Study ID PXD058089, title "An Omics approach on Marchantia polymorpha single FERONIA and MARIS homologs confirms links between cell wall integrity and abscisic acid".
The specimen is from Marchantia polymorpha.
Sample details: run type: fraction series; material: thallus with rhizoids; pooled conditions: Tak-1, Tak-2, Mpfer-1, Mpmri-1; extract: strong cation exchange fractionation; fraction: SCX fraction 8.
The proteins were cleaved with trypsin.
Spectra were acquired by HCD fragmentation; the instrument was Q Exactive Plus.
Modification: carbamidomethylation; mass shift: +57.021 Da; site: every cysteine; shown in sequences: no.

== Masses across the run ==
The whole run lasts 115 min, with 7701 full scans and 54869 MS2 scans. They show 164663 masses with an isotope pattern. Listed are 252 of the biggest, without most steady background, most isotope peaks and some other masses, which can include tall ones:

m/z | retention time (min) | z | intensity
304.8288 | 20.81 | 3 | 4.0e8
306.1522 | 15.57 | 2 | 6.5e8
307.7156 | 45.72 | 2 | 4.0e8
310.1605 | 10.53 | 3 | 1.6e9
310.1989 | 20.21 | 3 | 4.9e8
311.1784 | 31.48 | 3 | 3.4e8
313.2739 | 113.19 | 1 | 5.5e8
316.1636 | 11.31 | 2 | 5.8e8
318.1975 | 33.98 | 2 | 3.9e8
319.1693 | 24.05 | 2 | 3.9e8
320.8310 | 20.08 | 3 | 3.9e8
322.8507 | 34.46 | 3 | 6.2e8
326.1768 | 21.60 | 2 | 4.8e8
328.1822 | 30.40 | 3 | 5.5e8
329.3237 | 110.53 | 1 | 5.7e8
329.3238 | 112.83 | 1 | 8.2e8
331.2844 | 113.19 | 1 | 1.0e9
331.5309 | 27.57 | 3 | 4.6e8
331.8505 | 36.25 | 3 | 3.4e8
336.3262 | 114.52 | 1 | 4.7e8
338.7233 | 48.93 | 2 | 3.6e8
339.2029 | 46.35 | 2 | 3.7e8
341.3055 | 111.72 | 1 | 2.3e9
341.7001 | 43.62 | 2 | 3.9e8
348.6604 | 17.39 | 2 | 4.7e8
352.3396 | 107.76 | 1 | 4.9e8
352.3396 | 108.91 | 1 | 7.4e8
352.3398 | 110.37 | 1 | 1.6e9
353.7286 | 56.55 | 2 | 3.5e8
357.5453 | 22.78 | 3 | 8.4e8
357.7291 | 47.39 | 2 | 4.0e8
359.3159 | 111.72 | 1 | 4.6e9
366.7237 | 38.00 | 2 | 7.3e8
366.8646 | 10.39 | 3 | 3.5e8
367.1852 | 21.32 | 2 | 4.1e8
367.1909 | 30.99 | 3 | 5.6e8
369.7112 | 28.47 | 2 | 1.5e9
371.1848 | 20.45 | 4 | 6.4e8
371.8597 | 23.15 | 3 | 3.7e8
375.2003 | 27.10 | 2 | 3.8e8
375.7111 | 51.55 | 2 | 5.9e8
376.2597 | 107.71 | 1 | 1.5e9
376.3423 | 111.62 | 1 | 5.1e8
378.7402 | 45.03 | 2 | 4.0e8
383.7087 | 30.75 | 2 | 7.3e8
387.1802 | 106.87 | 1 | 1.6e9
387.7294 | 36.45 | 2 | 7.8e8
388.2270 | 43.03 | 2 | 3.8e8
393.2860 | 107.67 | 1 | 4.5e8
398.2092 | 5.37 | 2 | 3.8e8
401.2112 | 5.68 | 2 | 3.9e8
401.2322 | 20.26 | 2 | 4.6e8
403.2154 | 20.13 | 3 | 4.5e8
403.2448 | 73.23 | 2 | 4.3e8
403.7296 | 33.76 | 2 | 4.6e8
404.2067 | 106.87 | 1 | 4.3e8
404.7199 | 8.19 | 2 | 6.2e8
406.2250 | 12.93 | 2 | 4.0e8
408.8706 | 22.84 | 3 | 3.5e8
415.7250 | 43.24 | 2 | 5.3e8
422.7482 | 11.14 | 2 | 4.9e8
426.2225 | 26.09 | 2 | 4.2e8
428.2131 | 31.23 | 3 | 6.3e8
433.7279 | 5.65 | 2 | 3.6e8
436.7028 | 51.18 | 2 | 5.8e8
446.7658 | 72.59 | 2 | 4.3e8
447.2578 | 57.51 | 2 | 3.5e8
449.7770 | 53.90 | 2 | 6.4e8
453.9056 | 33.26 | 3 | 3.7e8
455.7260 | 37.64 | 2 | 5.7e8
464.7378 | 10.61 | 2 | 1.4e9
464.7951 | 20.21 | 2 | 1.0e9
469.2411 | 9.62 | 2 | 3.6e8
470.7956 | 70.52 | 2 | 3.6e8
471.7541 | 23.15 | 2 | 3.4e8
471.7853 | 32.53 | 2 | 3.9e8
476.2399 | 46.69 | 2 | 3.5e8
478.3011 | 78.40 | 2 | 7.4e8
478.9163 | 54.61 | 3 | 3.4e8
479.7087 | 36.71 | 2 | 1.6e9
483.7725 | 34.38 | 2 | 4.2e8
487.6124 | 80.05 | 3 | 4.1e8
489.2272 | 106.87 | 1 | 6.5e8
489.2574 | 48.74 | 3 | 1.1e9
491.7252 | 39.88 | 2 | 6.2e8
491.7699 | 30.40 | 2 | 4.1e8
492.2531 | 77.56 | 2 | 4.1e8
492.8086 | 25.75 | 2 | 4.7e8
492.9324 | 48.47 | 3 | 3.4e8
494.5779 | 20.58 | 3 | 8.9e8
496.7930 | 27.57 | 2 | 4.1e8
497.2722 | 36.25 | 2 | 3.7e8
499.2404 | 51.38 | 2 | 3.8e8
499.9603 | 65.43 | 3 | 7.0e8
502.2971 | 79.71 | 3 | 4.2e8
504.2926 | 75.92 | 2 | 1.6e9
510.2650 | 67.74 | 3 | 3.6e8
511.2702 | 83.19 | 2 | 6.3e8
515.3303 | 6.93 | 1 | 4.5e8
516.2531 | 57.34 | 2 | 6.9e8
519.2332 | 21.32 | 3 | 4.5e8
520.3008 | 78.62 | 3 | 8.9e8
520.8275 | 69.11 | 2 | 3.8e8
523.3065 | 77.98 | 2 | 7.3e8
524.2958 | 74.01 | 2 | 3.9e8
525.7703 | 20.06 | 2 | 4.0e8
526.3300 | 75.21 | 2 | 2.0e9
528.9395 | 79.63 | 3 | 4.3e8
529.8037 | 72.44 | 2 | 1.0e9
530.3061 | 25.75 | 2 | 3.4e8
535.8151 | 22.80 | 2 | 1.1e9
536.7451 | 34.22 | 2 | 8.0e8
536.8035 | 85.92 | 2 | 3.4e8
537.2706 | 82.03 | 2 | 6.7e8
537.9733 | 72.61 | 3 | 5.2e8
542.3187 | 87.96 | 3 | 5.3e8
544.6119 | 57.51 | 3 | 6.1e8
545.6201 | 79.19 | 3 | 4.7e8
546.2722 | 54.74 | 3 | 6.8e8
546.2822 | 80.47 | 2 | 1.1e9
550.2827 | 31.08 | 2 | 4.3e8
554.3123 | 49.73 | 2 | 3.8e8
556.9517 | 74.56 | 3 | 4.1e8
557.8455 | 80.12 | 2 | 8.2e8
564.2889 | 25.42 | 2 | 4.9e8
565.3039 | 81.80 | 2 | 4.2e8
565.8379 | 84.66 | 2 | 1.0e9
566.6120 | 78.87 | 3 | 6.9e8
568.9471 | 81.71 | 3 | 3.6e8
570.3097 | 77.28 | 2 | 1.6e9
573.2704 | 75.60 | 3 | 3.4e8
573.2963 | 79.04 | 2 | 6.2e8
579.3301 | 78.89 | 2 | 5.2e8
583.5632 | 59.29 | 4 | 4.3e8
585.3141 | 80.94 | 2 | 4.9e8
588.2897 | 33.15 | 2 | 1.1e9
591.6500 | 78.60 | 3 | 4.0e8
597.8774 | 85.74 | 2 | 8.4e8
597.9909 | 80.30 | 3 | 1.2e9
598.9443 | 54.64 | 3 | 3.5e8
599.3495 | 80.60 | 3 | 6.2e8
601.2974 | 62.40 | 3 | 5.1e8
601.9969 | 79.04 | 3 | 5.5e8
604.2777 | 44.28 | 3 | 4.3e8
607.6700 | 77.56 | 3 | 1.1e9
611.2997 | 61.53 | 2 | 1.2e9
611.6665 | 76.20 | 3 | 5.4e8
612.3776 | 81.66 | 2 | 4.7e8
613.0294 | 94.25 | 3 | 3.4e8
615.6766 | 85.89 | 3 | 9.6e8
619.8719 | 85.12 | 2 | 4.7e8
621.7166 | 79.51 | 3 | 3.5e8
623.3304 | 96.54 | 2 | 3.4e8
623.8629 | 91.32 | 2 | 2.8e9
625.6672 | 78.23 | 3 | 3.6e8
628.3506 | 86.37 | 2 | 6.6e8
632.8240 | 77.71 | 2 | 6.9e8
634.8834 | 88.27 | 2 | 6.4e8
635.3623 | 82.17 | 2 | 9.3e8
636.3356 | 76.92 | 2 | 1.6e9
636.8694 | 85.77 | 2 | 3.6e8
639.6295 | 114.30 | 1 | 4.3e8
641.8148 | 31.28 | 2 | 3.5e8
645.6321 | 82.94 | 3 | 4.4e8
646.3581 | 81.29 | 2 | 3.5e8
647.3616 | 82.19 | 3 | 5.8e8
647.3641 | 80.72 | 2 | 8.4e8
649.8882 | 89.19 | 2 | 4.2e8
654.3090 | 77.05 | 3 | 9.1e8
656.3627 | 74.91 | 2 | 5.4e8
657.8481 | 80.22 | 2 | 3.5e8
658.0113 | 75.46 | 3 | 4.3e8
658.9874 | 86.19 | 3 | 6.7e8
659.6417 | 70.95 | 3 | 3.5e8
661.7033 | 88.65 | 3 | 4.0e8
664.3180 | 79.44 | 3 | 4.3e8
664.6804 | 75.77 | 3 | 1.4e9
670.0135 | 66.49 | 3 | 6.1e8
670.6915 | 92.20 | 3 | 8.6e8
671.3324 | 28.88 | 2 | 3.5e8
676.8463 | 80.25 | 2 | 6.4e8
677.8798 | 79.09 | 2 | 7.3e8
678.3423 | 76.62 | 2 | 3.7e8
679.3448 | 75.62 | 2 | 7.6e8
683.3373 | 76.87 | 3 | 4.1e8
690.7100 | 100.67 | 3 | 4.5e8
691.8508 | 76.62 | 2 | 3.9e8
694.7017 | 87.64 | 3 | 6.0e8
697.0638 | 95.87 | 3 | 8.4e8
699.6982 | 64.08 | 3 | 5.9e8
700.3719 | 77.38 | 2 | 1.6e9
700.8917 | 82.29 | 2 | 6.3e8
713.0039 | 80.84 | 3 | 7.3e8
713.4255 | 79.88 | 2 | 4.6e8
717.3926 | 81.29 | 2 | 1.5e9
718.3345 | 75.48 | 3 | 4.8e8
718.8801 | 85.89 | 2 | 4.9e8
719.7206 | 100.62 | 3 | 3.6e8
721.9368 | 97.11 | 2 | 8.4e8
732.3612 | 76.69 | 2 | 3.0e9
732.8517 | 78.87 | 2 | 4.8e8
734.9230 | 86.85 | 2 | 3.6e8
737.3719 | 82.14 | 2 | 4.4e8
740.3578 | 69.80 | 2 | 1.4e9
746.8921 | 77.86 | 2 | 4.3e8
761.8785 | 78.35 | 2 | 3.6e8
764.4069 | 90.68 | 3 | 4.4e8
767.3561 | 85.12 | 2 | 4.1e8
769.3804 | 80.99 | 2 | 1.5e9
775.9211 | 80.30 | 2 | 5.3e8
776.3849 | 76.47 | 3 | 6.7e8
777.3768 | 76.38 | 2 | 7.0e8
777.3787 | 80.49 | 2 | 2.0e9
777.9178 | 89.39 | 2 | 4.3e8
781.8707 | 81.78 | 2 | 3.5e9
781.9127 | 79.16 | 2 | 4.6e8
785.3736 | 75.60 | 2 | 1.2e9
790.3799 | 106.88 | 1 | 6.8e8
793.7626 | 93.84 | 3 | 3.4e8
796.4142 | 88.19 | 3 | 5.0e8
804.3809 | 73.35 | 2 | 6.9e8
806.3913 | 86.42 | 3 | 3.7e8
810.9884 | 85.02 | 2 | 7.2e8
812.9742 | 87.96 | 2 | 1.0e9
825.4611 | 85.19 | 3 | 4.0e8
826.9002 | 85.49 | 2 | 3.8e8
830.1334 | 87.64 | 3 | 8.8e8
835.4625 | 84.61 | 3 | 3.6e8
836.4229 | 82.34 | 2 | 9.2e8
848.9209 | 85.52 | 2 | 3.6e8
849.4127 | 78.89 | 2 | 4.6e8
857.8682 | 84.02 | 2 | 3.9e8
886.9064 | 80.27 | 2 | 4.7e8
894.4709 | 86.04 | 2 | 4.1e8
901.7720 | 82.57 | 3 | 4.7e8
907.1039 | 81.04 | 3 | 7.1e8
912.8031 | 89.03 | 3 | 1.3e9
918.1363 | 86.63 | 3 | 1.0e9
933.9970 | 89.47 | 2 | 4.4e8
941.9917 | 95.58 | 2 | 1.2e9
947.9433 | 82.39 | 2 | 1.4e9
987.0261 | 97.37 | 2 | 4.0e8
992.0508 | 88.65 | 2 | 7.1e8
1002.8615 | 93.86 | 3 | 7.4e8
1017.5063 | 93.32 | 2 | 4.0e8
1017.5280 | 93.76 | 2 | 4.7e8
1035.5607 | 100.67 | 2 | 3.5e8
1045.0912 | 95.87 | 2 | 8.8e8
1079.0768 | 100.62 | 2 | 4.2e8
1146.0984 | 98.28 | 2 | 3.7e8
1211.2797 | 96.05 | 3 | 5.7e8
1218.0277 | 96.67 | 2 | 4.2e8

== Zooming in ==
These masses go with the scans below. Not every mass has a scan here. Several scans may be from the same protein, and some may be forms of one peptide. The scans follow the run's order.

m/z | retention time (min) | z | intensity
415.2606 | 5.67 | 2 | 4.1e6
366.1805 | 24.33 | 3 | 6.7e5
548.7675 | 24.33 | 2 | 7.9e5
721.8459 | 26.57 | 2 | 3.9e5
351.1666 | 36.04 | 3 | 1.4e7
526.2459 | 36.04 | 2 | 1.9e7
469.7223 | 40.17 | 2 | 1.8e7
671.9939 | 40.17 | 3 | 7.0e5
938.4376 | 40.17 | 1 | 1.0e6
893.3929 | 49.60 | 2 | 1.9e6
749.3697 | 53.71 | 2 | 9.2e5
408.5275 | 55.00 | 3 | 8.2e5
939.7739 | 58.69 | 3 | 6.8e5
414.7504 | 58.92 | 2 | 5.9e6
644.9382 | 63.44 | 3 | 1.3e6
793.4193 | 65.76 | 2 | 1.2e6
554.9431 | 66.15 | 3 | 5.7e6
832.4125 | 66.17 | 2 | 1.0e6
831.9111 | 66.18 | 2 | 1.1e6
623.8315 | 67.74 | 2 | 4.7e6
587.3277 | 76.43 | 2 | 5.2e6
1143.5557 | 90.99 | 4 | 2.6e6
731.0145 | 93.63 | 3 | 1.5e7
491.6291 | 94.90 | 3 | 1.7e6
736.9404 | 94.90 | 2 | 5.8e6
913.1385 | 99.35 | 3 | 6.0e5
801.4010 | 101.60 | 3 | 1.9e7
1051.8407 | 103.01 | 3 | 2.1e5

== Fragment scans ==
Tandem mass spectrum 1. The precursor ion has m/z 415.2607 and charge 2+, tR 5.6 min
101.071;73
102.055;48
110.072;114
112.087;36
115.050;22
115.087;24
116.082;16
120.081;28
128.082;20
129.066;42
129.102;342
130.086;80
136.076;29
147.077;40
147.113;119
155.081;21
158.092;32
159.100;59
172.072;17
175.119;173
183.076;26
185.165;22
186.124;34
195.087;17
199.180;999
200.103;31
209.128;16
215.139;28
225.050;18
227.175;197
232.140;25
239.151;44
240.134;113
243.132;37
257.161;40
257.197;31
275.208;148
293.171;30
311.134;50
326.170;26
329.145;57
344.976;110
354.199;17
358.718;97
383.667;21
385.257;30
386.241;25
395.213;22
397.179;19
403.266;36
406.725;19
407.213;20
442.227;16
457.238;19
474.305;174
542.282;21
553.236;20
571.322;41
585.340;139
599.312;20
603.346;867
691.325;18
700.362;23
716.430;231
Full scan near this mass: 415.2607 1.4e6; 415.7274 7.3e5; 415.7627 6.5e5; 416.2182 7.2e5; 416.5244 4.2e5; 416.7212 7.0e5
Assignment: LIEAQKK (98%)
Protein: SAP domain-containing protein (Mp_7g12330, A0AAF6BYR2)
Ion assignments: 101.071 = immonium Q | 102.055 = immonium E | 129.102 = y1-H2O+ | 130.086 = y1-NH3+ | 147.113 = y1+ | 199.180 = a2+ | 200.103 = internal AQ | 215.139 = internal IE-CO | 227.175 = b2+ | 243.132 = internal IE | 257.161 = internal QK | 257.197 = y2-H2O+ | 275.208 = y2+ | 293.171 = y5-H2O++ | 311.134 = internal EAQ-H2O | 329.145 = internal EAQ | 358.718 = y6++ | 385.257 = y3-H2O+ | 386.241 = y3-NH3+ | 403.266 = y3+ | 442.227 = internal IEAQ | 457.238 = internal EAQK | 474.305 = y4+ | 585.340 = y5-H2O+ | 603.346 = y5+ | 716.430 = y6+

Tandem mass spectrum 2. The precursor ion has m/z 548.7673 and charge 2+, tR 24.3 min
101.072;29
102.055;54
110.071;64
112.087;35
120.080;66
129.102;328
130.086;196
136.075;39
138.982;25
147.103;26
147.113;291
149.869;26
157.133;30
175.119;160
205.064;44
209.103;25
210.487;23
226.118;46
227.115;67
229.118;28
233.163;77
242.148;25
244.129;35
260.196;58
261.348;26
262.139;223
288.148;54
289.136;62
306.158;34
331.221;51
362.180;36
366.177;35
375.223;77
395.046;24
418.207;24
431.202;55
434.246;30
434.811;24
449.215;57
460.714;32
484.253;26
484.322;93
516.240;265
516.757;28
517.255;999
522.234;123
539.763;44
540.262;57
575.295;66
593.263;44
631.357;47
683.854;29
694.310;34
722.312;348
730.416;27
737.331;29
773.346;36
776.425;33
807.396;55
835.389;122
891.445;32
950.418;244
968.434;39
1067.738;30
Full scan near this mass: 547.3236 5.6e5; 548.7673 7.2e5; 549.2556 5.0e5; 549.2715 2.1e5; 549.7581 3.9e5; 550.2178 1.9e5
Assignment: SRYDAELDK (98%)
Protein: Putative rRNA methyltransferase (AXG93_1774s1070, A0A176W1Q6)
Ion assignments: 102.055 = immonium E | 112.087 = immonium R-NH3 | 129.102 = y1-H2O+ | 130.086 = y1-NH3+ | 136.075 = immonium Y | 147.113 = y1+ | 227.115 = b2-NH3+ | 244.129 = y2-H2O+ | 262.139 = y2+ | 375.223 = y3+ | 418.207 = b7++ | 522.234 = b4+ | 539.763 = p-H2O++ | 540.262 = p-NH3++ | 575.295 = y5+ | 593.263 = b5+ | 694.310 = a6+ | 722.312 = b6+ | 807.396 = a7+ | 835.389 = b7+ | 950.418 = b8+

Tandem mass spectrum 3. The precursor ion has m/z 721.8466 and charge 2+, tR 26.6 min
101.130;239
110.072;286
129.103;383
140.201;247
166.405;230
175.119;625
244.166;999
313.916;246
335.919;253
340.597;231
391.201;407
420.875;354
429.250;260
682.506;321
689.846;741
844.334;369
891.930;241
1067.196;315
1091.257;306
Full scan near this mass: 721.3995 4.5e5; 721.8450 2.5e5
Assignment: unassigned

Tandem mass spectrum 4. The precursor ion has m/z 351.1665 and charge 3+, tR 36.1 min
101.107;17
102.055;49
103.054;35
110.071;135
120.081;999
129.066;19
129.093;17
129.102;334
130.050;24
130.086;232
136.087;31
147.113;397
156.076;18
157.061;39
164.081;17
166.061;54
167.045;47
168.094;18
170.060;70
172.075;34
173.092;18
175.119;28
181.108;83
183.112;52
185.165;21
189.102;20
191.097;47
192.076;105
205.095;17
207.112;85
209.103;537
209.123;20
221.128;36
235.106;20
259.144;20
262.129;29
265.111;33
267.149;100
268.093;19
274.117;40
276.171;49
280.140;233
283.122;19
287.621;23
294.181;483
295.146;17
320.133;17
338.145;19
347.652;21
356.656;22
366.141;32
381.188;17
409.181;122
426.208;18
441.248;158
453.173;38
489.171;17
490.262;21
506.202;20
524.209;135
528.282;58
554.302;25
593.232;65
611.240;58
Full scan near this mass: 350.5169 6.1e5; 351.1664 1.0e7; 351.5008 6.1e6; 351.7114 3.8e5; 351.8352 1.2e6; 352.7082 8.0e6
Assignment: AHAEDSFFK (99%)
Protein: Uncharacterized protein (AXG93_868s1450, A0A176VL63)
Ion assignments: 101.107 = immonium K | 102.055 = immonium E | 110.071 = immonium H | 120.081 = immonium F | 129.102 = y1-H2O+ | 130.086 = y1-NH3+ | 147.113 = y1+ | 181.108 = a2+ | 205.095 = b4++ | 207.112 = internal SF-CO | 209.103 = b2+ | 221.128 = y3++ | 235.106 = internal SF | 262.129 = b3-H2O+ | 267.149 = internal FF-CO | 276.171 = y2-H2O+ | 280.140 = b3+ | 294.181 = y2+ | 295.146 = internal FF | 320.133 = internal HAE-H2O | 338.145 = internal HAE | 381.188 = a4+ | 409.181 = b4+ | 441.248 = y3+ | 453.173 = internal HAED | 506.202 = b5-H2O+ | 524.209 = b5+ | 528.282 = y4+ | 593.232 = b6-H2O+ | 611.240 = b6+

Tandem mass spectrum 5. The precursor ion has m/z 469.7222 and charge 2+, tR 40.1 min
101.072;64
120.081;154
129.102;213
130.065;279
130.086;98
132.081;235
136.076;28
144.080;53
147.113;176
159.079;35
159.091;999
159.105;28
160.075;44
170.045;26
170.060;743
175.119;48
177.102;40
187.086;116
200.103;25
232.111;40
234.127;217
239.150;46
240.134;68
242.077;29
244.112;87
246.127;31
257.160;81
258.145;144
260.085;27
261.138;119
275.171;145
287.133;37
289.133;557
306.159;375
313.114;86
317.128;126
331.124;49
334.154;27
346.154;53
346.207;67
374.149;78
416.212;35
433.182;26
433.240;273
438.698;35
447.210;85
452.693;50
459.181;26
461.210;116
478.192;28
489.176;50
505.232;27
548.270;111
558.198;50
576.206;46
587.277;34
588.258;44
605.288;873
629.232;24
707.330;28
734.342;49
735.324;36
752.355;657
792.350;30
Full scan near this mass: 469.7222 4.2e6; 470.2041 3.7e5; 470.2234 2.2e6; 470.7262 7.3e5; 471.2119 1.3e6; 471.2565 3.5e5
Assignment: WFGDSAQK (99%)
Protein: Uncharacterized protein (AXG93_868s1450, A0A176VL63)
Ion assignments: 101.072 = immonium Q | 120.081 = immonium F | 129.102 = y1-H2O+ | 130.086 = y1-NH3+ | 147.113 = y1+ | 159.091 = immonium W | 200.103 = internal AQ | 242.077 = internal GDS-H2O | 257.160 = y2-H2O+ | 258.145 = y2-NH3+ | 260.085 = internal GDS | 275.171 = y2+ | 287.133 = internal SAQ | 306.159 = a2+ | 331.124 = internal GDSA | 334.154 = b2+ | 346.207 = y3+ | 416.212 = y4-NH3+ | 433.240 = y4+ | 461.210 = p-NH3++ | 548.270 = y5+ | 587.277 = y6-H2O+ | 588.258 = y6-NH3+ | 605.288 = y6+ | 734.342 = y7-H2O+ | 735.324 = y7-NH3+ | 752.355 = y7+

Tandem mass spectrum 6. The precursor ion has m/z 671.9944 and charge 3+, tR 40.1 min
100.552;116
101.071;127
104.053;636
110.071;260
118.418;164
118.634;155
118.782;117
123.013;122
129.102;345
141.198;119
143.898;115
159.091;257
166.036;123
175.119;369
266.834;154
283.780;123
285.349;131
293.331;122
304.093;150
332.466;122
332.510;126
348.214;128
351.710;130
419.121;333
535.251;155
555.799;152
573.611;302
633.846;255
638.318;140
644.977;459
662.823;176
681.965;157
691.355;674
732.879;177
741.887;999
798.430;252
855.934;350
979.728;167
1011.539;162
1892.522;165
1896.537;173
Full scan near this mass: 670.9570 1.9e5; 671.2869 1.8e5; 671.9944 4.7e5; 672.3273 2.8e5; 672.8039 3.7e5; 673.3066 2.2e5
Assignment: DGMDLTN(+0.98)GVVAEKENHKR (90%)
Protein: Uncharacterized protein (AXG93_868s1450, A0A176VL63)
Ion assignments: 104.053 = immonium M | 110.071 = immonium H | 175.119 = y1+ | 304.093 = b3+ | 419.121 = b4+ | 555.799 = y9++ | 633.846 = y11++ | 691.355 = y12++ | 732.879 = y13-H2O++ | 741.887 = y13++ | 798.430 = y14++ | 855.934 = y15++ | 1011.539 = y8+

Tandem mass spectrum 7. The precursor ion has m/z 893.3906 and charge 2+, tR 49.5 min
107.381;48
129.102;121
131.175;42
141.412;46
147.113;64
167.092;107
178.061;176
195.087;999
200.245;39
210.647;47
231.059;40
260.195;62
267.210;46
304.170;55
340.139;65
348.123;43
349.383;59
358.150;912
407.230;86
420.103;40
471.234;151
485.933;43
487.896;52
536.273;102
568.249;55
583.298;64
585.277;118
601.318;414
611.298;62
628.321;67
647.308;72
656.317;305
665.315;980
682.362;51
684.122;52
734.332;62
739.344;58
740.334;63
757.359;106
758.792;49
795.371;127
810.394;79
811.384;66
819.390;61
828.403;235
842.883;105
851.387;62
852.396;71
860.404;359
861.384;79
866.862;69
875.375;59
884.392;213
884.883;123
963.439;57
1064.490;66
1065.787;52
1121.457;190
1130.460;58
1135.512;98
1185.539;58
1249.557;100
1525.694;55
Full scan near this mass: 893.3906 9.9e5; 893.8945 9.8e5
Assignment: unknown

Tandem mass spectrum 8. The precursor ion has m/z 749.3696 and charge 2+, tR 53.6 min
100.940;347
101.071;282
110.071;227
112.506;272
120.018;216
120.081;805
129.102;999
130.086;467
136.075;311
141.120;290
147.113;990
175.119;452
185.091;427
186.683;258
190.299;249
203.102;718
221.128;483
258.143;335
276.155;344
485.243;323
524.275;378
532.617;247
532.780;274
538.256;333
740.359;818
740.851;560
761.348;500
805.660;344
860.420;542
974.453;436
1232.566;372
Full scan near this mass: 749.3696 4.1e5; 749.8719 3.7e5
Assignment: RQAEEFVNTFEK (98%)
Protein: SAP domain-containing protein (Mp_7g12330, A0AAF6BYR2)
Ion assignments: 101.071 = immonium Q | 120.081 = immonium F | 129.102 = y1-H2O+ | 130.086 = y1-NH3+ | 147.113 = y1+ | 258.143 = y2-H2O+ | 276.155 = y2+ | 485.243 = b4+ | 524.275 = y4+ | 538.256 = b9++ | 740.359 = p-H2O++ | 740.851 = p-NH3++ | 761.348 = b6+ | 860.420 = b7+ | 974.453 = b8+

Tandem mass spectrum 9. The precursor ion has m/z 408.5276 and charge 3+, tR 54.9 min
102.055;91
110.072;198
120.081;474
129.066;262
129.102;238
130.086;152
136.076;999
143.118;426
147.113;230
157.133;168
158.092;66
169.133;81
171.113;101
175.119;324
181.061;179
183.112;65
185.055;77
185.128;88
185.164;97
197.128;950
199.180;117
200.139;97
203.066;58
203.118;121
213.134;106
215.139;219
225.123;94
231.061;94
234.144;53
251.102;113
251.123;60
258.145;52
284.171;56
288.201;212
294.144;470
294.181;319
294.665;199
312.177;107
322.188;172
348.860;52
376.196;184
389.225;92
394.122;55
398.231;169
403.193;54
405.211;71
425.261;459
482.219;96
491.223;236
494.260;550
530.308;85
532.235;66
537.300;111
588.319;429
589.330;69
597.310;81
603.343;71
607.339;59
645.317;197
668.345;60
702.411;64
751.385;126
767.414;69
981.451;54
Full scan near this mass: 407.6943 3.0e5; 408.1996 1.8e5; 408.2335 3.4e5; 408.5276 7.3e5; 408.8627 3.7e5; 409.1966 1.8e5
Assignment: EIDDYYHLR (99%)
Protein: SF4 helicase domain-containing protein (AXG93_4875s1100, A0A176WP43)
Ion assignments: 102.055 = a1+ | 110.072 = immonium H | 136.076 = immonium Y | 158.092 = y1-NH3+ | 175.119 = y1+ | 213.134 = y3++ | 215.139 = a2+ | 225.123 = b2-H2O+ | 288.201 = y2+ | 294.665 = y4++ | 376.196 = y5++ | 394.122 = internal DDY | 425.261 = y3+ | 482.219 = y7-H2O++ | 491.223 = y7++ | 588.319 = y4+ | 751.385 = y5+

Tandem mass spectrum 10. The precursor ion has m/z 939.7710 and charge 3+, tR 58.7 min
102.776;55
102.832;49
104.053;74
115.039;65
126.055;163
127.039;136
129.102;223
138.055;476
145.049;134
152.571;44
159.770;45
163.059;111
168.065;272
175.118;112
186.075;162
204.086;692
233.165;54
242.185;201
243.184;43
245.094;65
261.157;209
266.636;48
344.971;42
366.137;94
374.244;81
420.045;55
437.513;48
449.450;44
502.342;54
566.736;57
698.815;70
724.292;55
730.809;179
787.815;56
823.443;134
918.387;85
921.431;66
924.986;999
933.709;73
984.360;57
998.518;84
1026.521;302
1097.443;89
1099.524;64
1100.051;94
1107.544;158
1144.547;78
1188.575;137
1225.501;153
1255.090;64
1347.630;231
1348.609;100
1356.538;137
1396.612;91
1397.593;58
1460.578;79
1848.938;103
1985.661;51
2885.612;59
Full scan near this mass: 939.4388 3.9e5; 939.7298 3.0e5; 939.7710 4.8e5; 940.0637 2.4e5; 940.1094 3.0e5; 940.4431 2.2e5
Assignment: unidentified

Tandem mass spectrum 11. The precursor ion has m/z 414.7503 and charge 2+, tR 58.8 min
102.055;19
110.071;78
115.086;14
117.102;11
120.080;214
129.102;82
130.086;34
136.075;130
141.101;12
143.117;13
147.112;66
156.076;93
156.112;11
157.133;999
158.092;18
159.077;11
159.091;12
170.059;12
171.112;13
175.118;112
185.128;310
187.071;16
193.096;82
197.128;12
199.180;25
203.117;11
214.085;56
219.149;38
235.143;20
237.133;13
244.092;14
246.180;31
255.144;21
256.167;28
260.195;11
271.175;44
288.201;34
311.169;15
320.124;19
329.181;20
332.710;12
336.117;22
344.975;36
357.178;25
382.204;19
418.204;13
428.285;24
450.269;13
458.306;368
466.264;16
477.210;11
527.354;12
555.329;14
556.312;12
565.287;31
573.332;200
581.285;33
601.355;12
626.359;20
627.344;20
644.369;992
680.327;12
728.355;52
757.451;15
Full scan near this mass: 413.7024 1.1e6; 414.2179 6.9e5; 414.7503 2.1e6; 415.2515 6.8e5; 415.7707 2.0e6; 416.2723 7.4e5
Assignment: AIADGLLR (99%)
Protein: SAP domain-containing protein (Mp_7g12330, A0AAF6BYR2)
Ion assignments: 143.117 = internal GL-CO | 157.133 = a2+ | 158.092 = y1-NH3+ | 159.077 = internal AD-CO | 171.112 = internal GL | 175.118 = y1+ | 185.128 = b2+ | 187.071 = internal AD | 244.092 = internal ADG | 256.167 = b3+ | 271.175 = y2-NH3+ | 288.201 = y2+ | 357.178 = internal IADG | 458.306 = y4+ | 556.312 = y5-NH3+ | 573.332 = y5+ | 626.359 = y6-H2O+ | 627.344 = y6-NH3+ | 644.369 = y6+ | 757.451 = y7+

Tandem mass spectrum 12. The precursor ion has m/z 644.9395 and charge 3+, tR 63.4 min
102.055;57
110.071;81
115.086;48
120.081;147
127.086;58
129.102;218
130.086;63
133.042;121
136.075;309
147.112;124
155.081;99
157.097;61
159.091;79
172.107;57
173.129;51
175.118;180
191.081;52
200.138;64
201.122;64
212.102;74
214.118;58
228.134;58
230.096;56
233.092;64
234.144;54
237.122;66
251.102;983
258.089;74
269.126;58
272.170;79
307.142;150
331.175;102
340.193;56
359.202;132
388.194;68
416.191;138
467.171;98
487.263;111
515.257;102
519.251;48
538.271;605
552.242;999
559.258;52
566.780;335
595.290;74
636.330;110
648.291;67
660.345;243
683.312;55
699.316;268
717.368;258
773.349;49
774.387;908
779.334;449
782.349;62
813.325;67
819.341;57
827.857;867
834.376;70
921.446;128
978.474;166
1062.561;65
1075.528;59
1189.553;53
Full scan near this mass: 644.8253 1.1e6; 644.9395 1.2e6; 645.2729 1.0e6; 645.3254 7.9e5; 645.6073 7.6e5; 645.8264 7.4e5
Assignment: DYPCGIREEFQACCK (98%)
Protein: SAP domain-containing protein (Mp_7g12330, A0AAF6BYR2)
Ion assignments: 102.055 = immonium E | 120.081 = immonium F | 129.102 = y1-H2O+ | 130.086 = y1-NH3+ | 133.042 = immonium C(cam) | 136.075 = immonium Y | 147.112 = y1+ | 251.102 = a2+ | 307.142 = y2+ | 467.171 = y3+ | 552.242 = y13+++ | 699.316 = y11++ | 779.334 = y12++ | 819.341 = y13-NH3++ | 827.857 = y13++

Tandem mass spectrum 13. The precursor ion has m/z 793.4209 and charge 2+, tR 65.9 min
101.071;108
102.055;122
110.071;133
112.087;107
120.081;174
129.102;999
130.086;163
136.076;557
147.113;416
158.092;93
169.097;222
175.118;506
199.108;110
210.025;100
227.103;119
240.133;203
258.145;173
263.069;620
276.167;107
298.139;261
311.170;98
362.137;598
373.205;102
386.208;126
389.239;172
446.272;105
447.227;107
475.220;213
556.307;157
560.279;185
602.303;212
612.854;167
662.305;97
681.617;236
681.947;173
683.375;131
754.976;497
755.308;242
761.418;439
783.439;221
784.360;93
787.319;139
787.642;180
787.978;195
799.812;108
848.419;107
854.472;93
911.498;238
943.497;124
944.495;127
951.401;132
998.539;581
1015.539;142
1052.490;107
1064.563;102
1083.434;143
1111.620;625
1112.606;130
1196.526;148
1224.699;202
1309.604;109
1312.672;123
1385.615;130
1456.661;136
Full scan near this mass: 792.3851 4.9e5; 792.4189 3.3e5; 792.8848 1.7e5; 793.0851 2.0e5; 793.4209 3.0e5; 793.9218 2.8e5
Assignment: DM(+15.99)VILSGAHTVGLTR (99%)
Protein: Peroxidase (AXG93_3542s1010, A0A176VDV9)
Ion assignments: 110.071 = immonium H | 112.087 = immonium R-NH3 | 158.092 = y1-NH3+ | 175.118 = y1+ | 240.133 = internal LSG-H2O | 258.145 = internal LSG | 263.069 = b2+ | 276.167 = y2+ | 298.139 = b3-CH4SO+ | 362.137 = b3+ | 446.272 = y4+ | 447.227 = a4+ | 475.220 = b4+ | 556.307 = y11++ | 612.854 = y12++ | 761.418 = p-CH4SO++ | 783.439 = y7+ | 854.472 = y8+ | 911.498 = y9+ | 998.539 = y10+ | 1111.620 = y11+ | 1224.699 = y12+

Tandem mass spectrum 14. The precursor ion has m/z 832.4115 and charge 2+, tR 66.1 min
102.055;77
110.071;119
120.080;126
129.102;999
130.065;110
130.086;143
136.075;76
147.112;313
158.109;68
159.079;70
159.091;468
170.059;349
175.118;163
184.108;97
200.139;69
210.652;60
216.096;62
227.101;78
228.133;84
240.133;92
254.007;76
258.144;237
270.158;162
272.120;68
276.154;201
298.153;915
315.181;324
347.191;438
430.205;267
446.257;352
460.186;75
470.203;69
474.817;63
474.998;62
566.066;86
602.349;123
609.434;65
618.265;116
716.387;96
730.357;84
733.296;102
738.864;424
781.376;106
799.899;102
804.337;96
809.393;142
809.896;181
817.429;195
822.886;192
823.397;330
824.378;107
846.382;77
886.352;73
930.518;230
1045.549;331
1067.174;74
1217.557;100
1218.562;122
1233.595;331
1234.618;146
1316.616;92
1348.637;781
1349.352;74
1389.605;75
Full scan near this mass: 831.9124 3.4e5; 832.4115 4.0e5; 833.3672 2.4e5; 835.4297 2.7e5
Assignment: WKDGMDLTNGVVAEK with an M+1 precursor (99%)
Protein: Uncharacterized protein (AXG93_868s1450, A0A176VL63)
Ion assignments: 102.055 = immonium E | 129.102 = y1-H2O+ | 130.086 = y1-NH3+ | 147.112 = y1+ | 159.091 = immonium W | 216.096 = internal TN | 258.144 = y2-H2O+ | 276.154 = y2+ | 298.153 = b2-NH3+ | 315.181 = b2+ | 347.191 = y3+ | 430.205 = b3+ | 446.257 = y4+ | 470.203 = b4-NH3+ | 602.349 = y6+ | 618.265 = b5+ | 716.387 = y7+ | 730.357 = y14-NH3++ | 733.296 = b6+ | 738.864 = y14++ | 817.429 = y8+ | 822.886 = p-H2O++ | 823.397 = p-NH3++ | 846.382 = b7+ | 930.518 = y9+ | 1045.549 = y10+ | 1217.557 = b11+ | 1218.562 = b11+ isotope | 1233.595 = y12+ | 1316.616 = b12+ | 1348.637 = y13+

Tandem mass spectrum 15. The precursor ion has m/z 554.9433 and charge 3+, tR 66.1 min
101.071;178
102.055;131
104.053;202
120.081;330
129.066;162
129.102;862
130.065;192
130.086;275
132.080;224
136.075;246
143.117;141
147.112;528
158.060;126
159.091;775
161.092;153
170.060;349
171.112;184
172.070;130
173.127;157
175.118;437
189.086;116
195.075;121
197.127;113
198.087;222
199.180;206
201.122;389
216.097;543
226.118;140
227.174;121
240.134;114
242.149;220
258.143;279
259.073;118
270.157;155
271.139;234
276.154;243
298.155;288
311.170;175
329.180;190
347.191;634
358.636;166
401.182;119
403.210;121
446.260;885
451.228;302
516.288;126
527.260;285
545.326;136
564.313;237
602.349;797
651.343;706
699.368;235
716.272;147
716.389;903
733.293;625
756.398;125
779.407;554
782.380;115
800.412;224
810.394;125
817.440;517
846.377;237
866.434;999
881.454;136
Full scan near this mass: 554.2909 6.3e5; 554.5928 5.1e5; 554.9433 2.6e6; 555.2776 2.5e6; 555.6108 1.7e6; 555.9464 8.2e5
Assignment: WKDGMDLTNGVVAEK (99%)
Protein: Uncharacterized protein (AXG93_868s1450, A0A176VL63)
Ion assignments: 102.055 = immonium E | 104.053 = immonium M | 129.102 = y1-H2O+ | 130.086 = y1-NH3+ | 143.117 = internal VA-CO | 147.112 = y1+ | 159.091 = immonium W | 171.112 = internal VA | 172.070 = internal NG | 198.087 = internal TN-H2O | 216.097 = internal TN | 258.143 = y2-H2O+ | 271.139 = internal NGV | 276.154 = y2+ | 298.155 = b2-NH3+ | 329.180 = y3-H2O+ | 347.191 = y3+ | 358.636 = b6-NH3++ | 446.260 = y4+ | 545.326 = y5+ | 602.349 = y6+ | 699.368 = y7-NH3+ | 716.272 = b6-NH3+ | 716.389 = y7+ | 733.293 = b6+ | 800.412 = y8-NH3+ | 817.440 = y8+ | 846.377 = b7+
Probable co-eluting peptide: AGLSQSLFER, 2+, precursor 554.29. Ions: 129.066 = b2+ | 175.118 = y1+ | 242.149 = b3+ | 451.228 = y3+ | 564.313 = y4+ | 651.343 = y5+ | 779.407 = y6+ | 866.434 = y7+

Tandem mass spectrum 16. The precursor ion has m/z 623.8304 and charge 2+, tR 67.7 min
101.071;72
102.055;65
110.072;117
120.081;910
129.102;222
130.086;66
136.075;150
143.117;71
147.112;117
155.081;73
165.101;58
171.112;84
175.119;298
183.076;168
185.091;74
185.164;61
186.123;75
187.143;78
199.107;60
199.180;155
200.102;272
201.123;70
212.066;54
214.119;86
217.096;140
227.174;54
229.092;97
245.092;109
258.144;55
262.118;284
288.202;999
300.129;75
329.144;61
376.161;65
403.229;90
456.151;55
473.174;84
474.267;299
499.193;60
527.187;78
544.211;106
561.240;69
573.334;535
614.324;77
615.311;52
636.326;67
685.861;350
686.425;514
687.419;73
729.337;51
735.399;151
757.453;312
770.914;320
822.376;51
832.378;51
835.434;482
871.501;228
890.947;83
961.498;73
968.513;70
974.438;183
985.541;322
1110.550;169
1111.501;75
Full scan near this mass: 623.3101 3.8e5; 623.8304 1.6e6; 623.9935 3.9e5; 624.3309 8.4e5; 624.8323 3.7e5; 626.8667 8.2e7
Assignment: FNNNALVADIR (99%)
Protein: DUF7731 domain-containing protein (AXG93_872s1280, A0A176VJN0)
Ion assignments: 120.081 = immonium F | 143.117 = internal VA-CO | 171.112 = internal VA | 175.119 = y1+ | 229.092 = internal NN | 245.092 = b2-NH3+ | 262.118 = b2+ | 288.202 = y2+ | 300.129 = internal NNA | 376.161 = b3+ | 403.229 = y3+ | 473.174 = b4-NH3+ | 474.267 = y4+ | 544.211 = b5-NH3+ | 561.240 = b5+ | 573.334 = y5+ | 615.311 = p-NH3++ | 757.453 = y7+ | 871.501 = y8+ | 968.513 = y9-NH3+ | 985.541 = y9+

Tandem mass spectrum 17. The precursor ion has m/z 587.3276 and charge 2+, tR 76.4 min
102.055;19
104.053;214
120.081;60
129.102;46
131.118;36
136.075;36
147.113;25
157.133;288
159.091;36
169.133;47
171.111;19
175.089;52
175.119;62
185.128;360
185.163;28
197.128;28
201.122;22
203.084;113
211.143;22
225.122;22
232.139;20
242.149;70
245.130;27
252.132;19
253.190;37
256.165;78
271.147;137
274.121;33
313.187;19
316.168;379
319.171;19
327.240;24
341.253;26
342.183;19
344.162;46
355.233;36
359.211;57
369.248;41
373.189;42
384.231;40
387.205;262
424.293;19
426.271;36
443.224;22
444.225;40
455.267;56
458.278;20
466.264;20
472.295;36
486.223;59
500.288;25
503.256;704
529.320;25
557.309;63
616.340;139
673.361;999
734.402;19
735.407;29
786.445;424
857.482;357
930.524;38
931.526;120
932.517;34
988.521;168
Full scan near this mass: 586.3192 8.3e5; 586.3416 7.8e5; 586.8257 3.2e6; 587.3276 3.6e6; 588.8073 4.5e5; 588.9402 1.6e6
Assignment: ALMALGLPSSGR with an M+1 precursor (99%)
Protein: SAP domain-containing protein (Mp_7g12330, A0AAF6BYR2)
Ion assignments: 104.053 = immonium M | 157.133 = a2+ | 171.111 = internal LG | 175.089 = internal MA-CO | 175.119 = y1+ | 185.128 = b2+ | 203.084 = internal MA | 211.143 = internal LP | 232.139 = y2+ | 242.149 = internal ALG | 245.130 = internal LM | 316.168 = b3+ | 319.171 = y3+ | 355.233 = internal ALGL | 359.211 = a4+ | 373.189 = internal MALG | 387.205 = b4+ | 472.295 = a5+ | 500.288 = b5+ | 503.256 = y5+ | 557.309 = b6+ | 616.340 = y6+ | 673.361 = y7+ | 786.445 = y8+ | 857.482 = y9+ | 988.521 = y10+

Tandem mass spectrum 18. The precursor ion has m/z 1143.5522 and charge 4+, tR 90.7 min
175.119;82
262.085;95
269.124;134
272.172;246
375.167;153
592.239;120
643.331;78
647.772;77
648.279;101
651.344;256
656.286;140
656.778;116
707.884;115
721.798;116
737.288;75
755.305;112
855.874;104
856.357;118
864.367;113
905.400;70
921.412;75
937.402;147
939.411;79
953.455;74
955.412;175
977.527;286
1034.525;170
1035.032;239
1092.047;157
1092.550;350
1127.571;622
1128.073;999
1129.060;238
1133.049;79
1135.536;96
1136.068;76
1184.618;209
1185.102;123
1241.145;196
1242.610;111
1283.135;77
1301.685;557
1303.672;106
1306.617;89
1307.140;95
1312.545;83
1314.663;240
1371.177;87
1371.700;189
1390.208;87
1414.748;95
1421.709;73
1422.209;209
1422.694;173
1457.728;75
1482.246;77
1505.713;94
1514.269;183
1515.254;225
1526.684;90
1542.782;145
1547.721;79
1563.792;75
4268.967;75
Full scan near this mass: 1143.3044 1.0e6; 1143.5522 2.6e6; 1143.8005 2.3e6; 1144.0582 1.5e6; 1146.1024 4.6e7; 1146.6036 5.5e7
Assignment: none found

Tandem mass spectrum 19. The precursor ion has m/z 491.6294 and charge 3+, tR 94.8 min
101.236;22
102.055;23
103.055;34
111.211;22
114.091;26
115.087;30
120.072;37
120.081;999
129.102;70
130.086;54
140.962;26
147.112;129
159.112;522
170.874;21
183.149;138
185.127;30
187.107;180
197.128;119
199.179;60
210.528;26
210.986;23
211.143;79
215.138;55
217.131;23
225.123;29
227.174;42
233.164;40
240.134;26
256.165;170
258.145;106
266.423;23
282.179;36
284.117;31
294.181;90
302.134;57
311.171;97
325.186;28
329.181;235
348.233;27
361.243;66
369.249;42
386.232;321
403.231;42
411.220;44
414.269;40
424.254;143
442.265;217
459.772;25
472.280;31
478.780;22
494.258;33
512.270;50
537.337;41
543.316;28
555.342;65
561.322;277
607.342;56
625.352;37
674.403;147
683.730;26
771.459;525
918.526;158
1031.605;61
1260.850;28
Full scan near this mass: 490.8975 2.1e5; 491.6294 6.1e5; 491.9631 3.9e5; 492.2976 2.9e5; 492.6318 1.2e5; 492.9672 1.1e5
Assignment: SVAAIIFPIAETLK (99%)
Protein: SAP domain-containing protein (Mp_7g12330, A0AAF6BYR2)
Ion assignments: 102.055 = immonium E | 120.081 = immonium F | 129.102 = y1-H2O+ | 130.086 = y1-NH3+ | 147.112 = y1+ | 159.112 = a2+ | 183.149 = internal PI-CO | 185.127 = internal AI | 187.107 = b2+ | 197.128 = internal TL-H2O | 199.179 = internal II-CO | 211.143 = internal PI | 215.138 = internal TL | 227.174 = internal II | 240.134 = b3-H2O+ | 256.165 = internal AAI | 258.145 = b3+ | 282.179 = internal PIA | 302.134 = internal AET | 311.171 = b4-H2O+ | 329.181 = b4+ | 361.243 = y3+ | 369.249 = internal AAII | 386.232 = y7++ | 411.220 = internal PIAE | 414.269 = a5+ | 424.254 = b5-H2O+ | 442.265 = b5+ | 512.270 = internal PIAET | 537.337 = b6-H2O+ | 543.316 = y5-H2O+ | 555.342 = b6+ | 561.322 = y5+ | 625.352 = internal PIAETL | 674.403 = y6+ | 771.459 = y7+ | 918.526 = y8+ | 1031.605 = y9+

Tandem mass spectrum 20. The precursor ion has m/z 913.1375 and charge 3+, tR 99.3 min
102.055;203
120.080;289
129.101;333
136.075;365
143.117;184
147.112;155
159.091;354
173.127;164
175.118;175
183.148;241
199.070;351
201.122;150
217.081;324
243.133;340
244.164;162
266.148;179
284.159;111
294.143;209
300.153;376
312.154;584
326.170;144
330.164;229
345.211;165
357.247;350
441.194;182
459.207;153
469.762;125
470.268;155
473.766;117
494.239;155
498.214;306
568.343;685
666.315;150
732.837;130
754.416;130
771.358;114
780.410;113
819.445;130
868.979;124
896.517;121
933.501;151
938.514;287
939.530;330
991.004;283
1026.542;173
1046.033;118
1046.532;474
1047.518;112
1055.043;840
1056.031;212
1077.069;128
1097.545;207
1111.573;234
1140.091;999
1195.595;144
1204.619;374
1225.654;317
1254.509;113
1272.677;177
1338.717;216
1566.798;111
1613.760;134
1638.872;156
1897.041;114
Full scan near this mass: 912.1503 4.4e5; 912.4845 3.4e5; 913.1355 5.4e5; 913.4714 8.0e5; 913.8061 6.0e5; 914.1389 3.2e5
Assignment: ESLEGIQDEVAEVIKDDLWPNPLK (99%)
Protein: Uncharacterized protein (AXG93_868s1450, A0A176VL63)
Ion assignments: 102.055 = a1+ | 129.101 = y1-H2O+ | 147.112 = y1+ | 159.091 = immonium W | 173.127 = internal SL-CO | 199.070 = b2-H2O+ | 201.122 = internal SL | 217.081 = b2+ | 243.133 = internal LE | 300.153 = internal LEG | 312.154 = b3-H2O+ | 330.164 = b3+ | 357.247 = y3+ | 441.194 = b4-H2O+ | 459.207 = b4+ | 498.214 = b5-H2O+ | 568.343 = y5+ | 754.416 = y6+ | 819.445 = y14++ | 868.979 = y15++ | 933.501 = y16++ | 991.004 = y17++ | 1046.033 = y18-H2O++ | 1046.532 = y18-NH3++ | 1055.043 = y18++ | 1097.545 = y9+ | 1111.573 = y19++ | 1140.091 = y20++ | 1195.595 = y21-H2O++ | 1204.619 = y21++ | 1225.654 = y10+ | 1338.717 = y11+

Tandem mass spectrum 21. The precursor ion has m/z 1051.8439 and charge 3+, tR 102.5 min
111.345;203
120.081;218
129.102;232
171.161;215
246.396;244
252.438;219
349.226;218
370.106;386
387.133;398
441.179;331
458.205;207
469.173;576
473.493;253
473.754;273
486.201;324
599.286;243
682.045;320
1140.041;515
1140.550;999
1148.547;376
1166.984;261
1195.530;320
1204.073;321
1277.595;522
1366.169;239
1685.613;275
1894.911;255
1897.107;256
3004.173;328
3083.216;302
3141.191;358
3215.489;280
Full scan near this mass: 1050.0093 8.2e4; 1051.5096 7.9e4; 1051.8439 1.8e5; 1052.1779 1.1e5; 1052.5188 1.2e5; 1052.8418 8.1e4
Assignment: unidentified

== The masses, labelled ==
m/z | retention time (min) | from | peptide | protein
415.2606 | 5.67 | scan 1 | LIEAQKK | SAP domain-containing protein (A0AAF6BYR2)
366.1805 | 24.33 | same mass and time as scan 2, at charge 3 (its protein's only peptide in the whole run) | SRYDAELDK | Putative rRNA methyltransferase (A0A176W1Q6) (rests on one peptide)
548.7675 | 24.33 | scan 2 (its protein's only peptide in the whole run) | SRYDAELDK | Putative rRNA methyltransferase (A0A176W1Q6) (rests on one peptide)
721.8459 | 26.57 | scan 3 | unassigned | -
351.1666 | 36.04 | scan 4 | AHAEDSFFK | Uncharacterized protein (A0A176VL63)
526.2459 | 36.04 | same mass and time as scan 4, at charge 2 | AHAEDSFFK | Uncharacterized protein (A0A176VL63)
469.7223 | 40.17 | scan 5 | WFGDSAQK | Uncharacterized protein (A0A176VL63)
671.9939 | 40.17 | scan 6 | DGMDLTN(+0.98)GVVAEKENHKR | Uncharacterized protein (A0A176VL63)
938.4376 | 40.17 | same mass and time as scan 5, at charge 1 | WFGDSAQK | Uncharacterized protein (A0A176VL63)
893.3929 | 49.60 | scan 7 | unassigned | -
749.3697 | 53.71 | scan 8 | RQAEEFVNTFEK | SAP domain-containing protein (A0AAF6BYR2)
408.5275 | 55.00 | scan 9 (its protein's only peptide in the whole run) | EIDDYYHLR | SF4 helicase domain-containing protein (A0A176WP43) (rests on one peptide)
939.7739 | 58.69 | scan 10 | unassigned | -
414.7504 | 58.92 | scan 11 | AIADGLLR | SAP domain-containing protein (A0AAF6BYR2)
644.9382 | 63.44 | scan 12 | DYPCGIREEFQACCK | SAP domain-containing protein (A0AAF6BYR2)
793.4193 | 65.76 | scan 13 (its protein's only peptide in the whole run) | DM(+15.99)VILSGAHTVGLTR | Peroxidase (A0A176VDV9) (rests on one peptide)
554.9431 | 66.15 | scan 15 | WKDGMDLTNGVVAEK | Uncharacterized protein (A0A176VL63)
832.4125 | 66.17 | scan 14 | WKDGMDLTNGVVAEK with an M+1 precursor | Uncharacterized protein (A0A176VL63)
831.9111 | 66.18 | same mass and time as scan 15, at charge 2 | WKDGMDLTNGVVAEK | Uncharacterized protein (A0A176VL63)
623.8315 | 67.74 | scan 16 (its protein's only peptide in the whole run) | FNNNALVADIR | DUF7731 domain-containing protein (A0A176VJN0) (rests on one peptide)
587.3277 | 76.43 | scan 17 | ALMALGLPSSGR with an M+1 precursor | SAP domain-containing protein (A0AAF6BYR2)
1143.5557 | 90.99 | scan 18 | unassigned | -
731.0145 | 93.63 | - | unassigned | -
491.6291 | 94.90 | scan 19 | SVAAIIFPIAETLK | SAP domain-containing protein (A0AAF6BYR2)
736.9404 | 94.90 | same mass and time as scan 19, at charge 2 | SVAAIIFPIAETLK | SAP domain-containing protein (A0AAF6BYR2)
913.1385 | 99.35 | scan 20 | ESLEGIQDEVAEVIKDDLWPNPLK | Uncharacterized protein (A0A176VL63)
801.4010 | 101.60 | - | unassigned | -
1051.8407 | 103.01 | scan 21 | unassigned | -

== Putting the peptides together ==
- Scans 1, 8, 11, 12, 17 and 19: 6 peptides of SAP domain-containing protein (Mp_7g12330, A0AAF6BYR2). These scans cover residues 107-114, 137-151, 190-203, 240-251, 364-375 and 383-389 of its 389 residues.
- Scans 4, 5, 6, 14, 15 and 20: 5 peptides of Uncharacterized protein (AXG93_868s1450, A0A176VL63). These scans cover residues 154-214 of its 261 residues.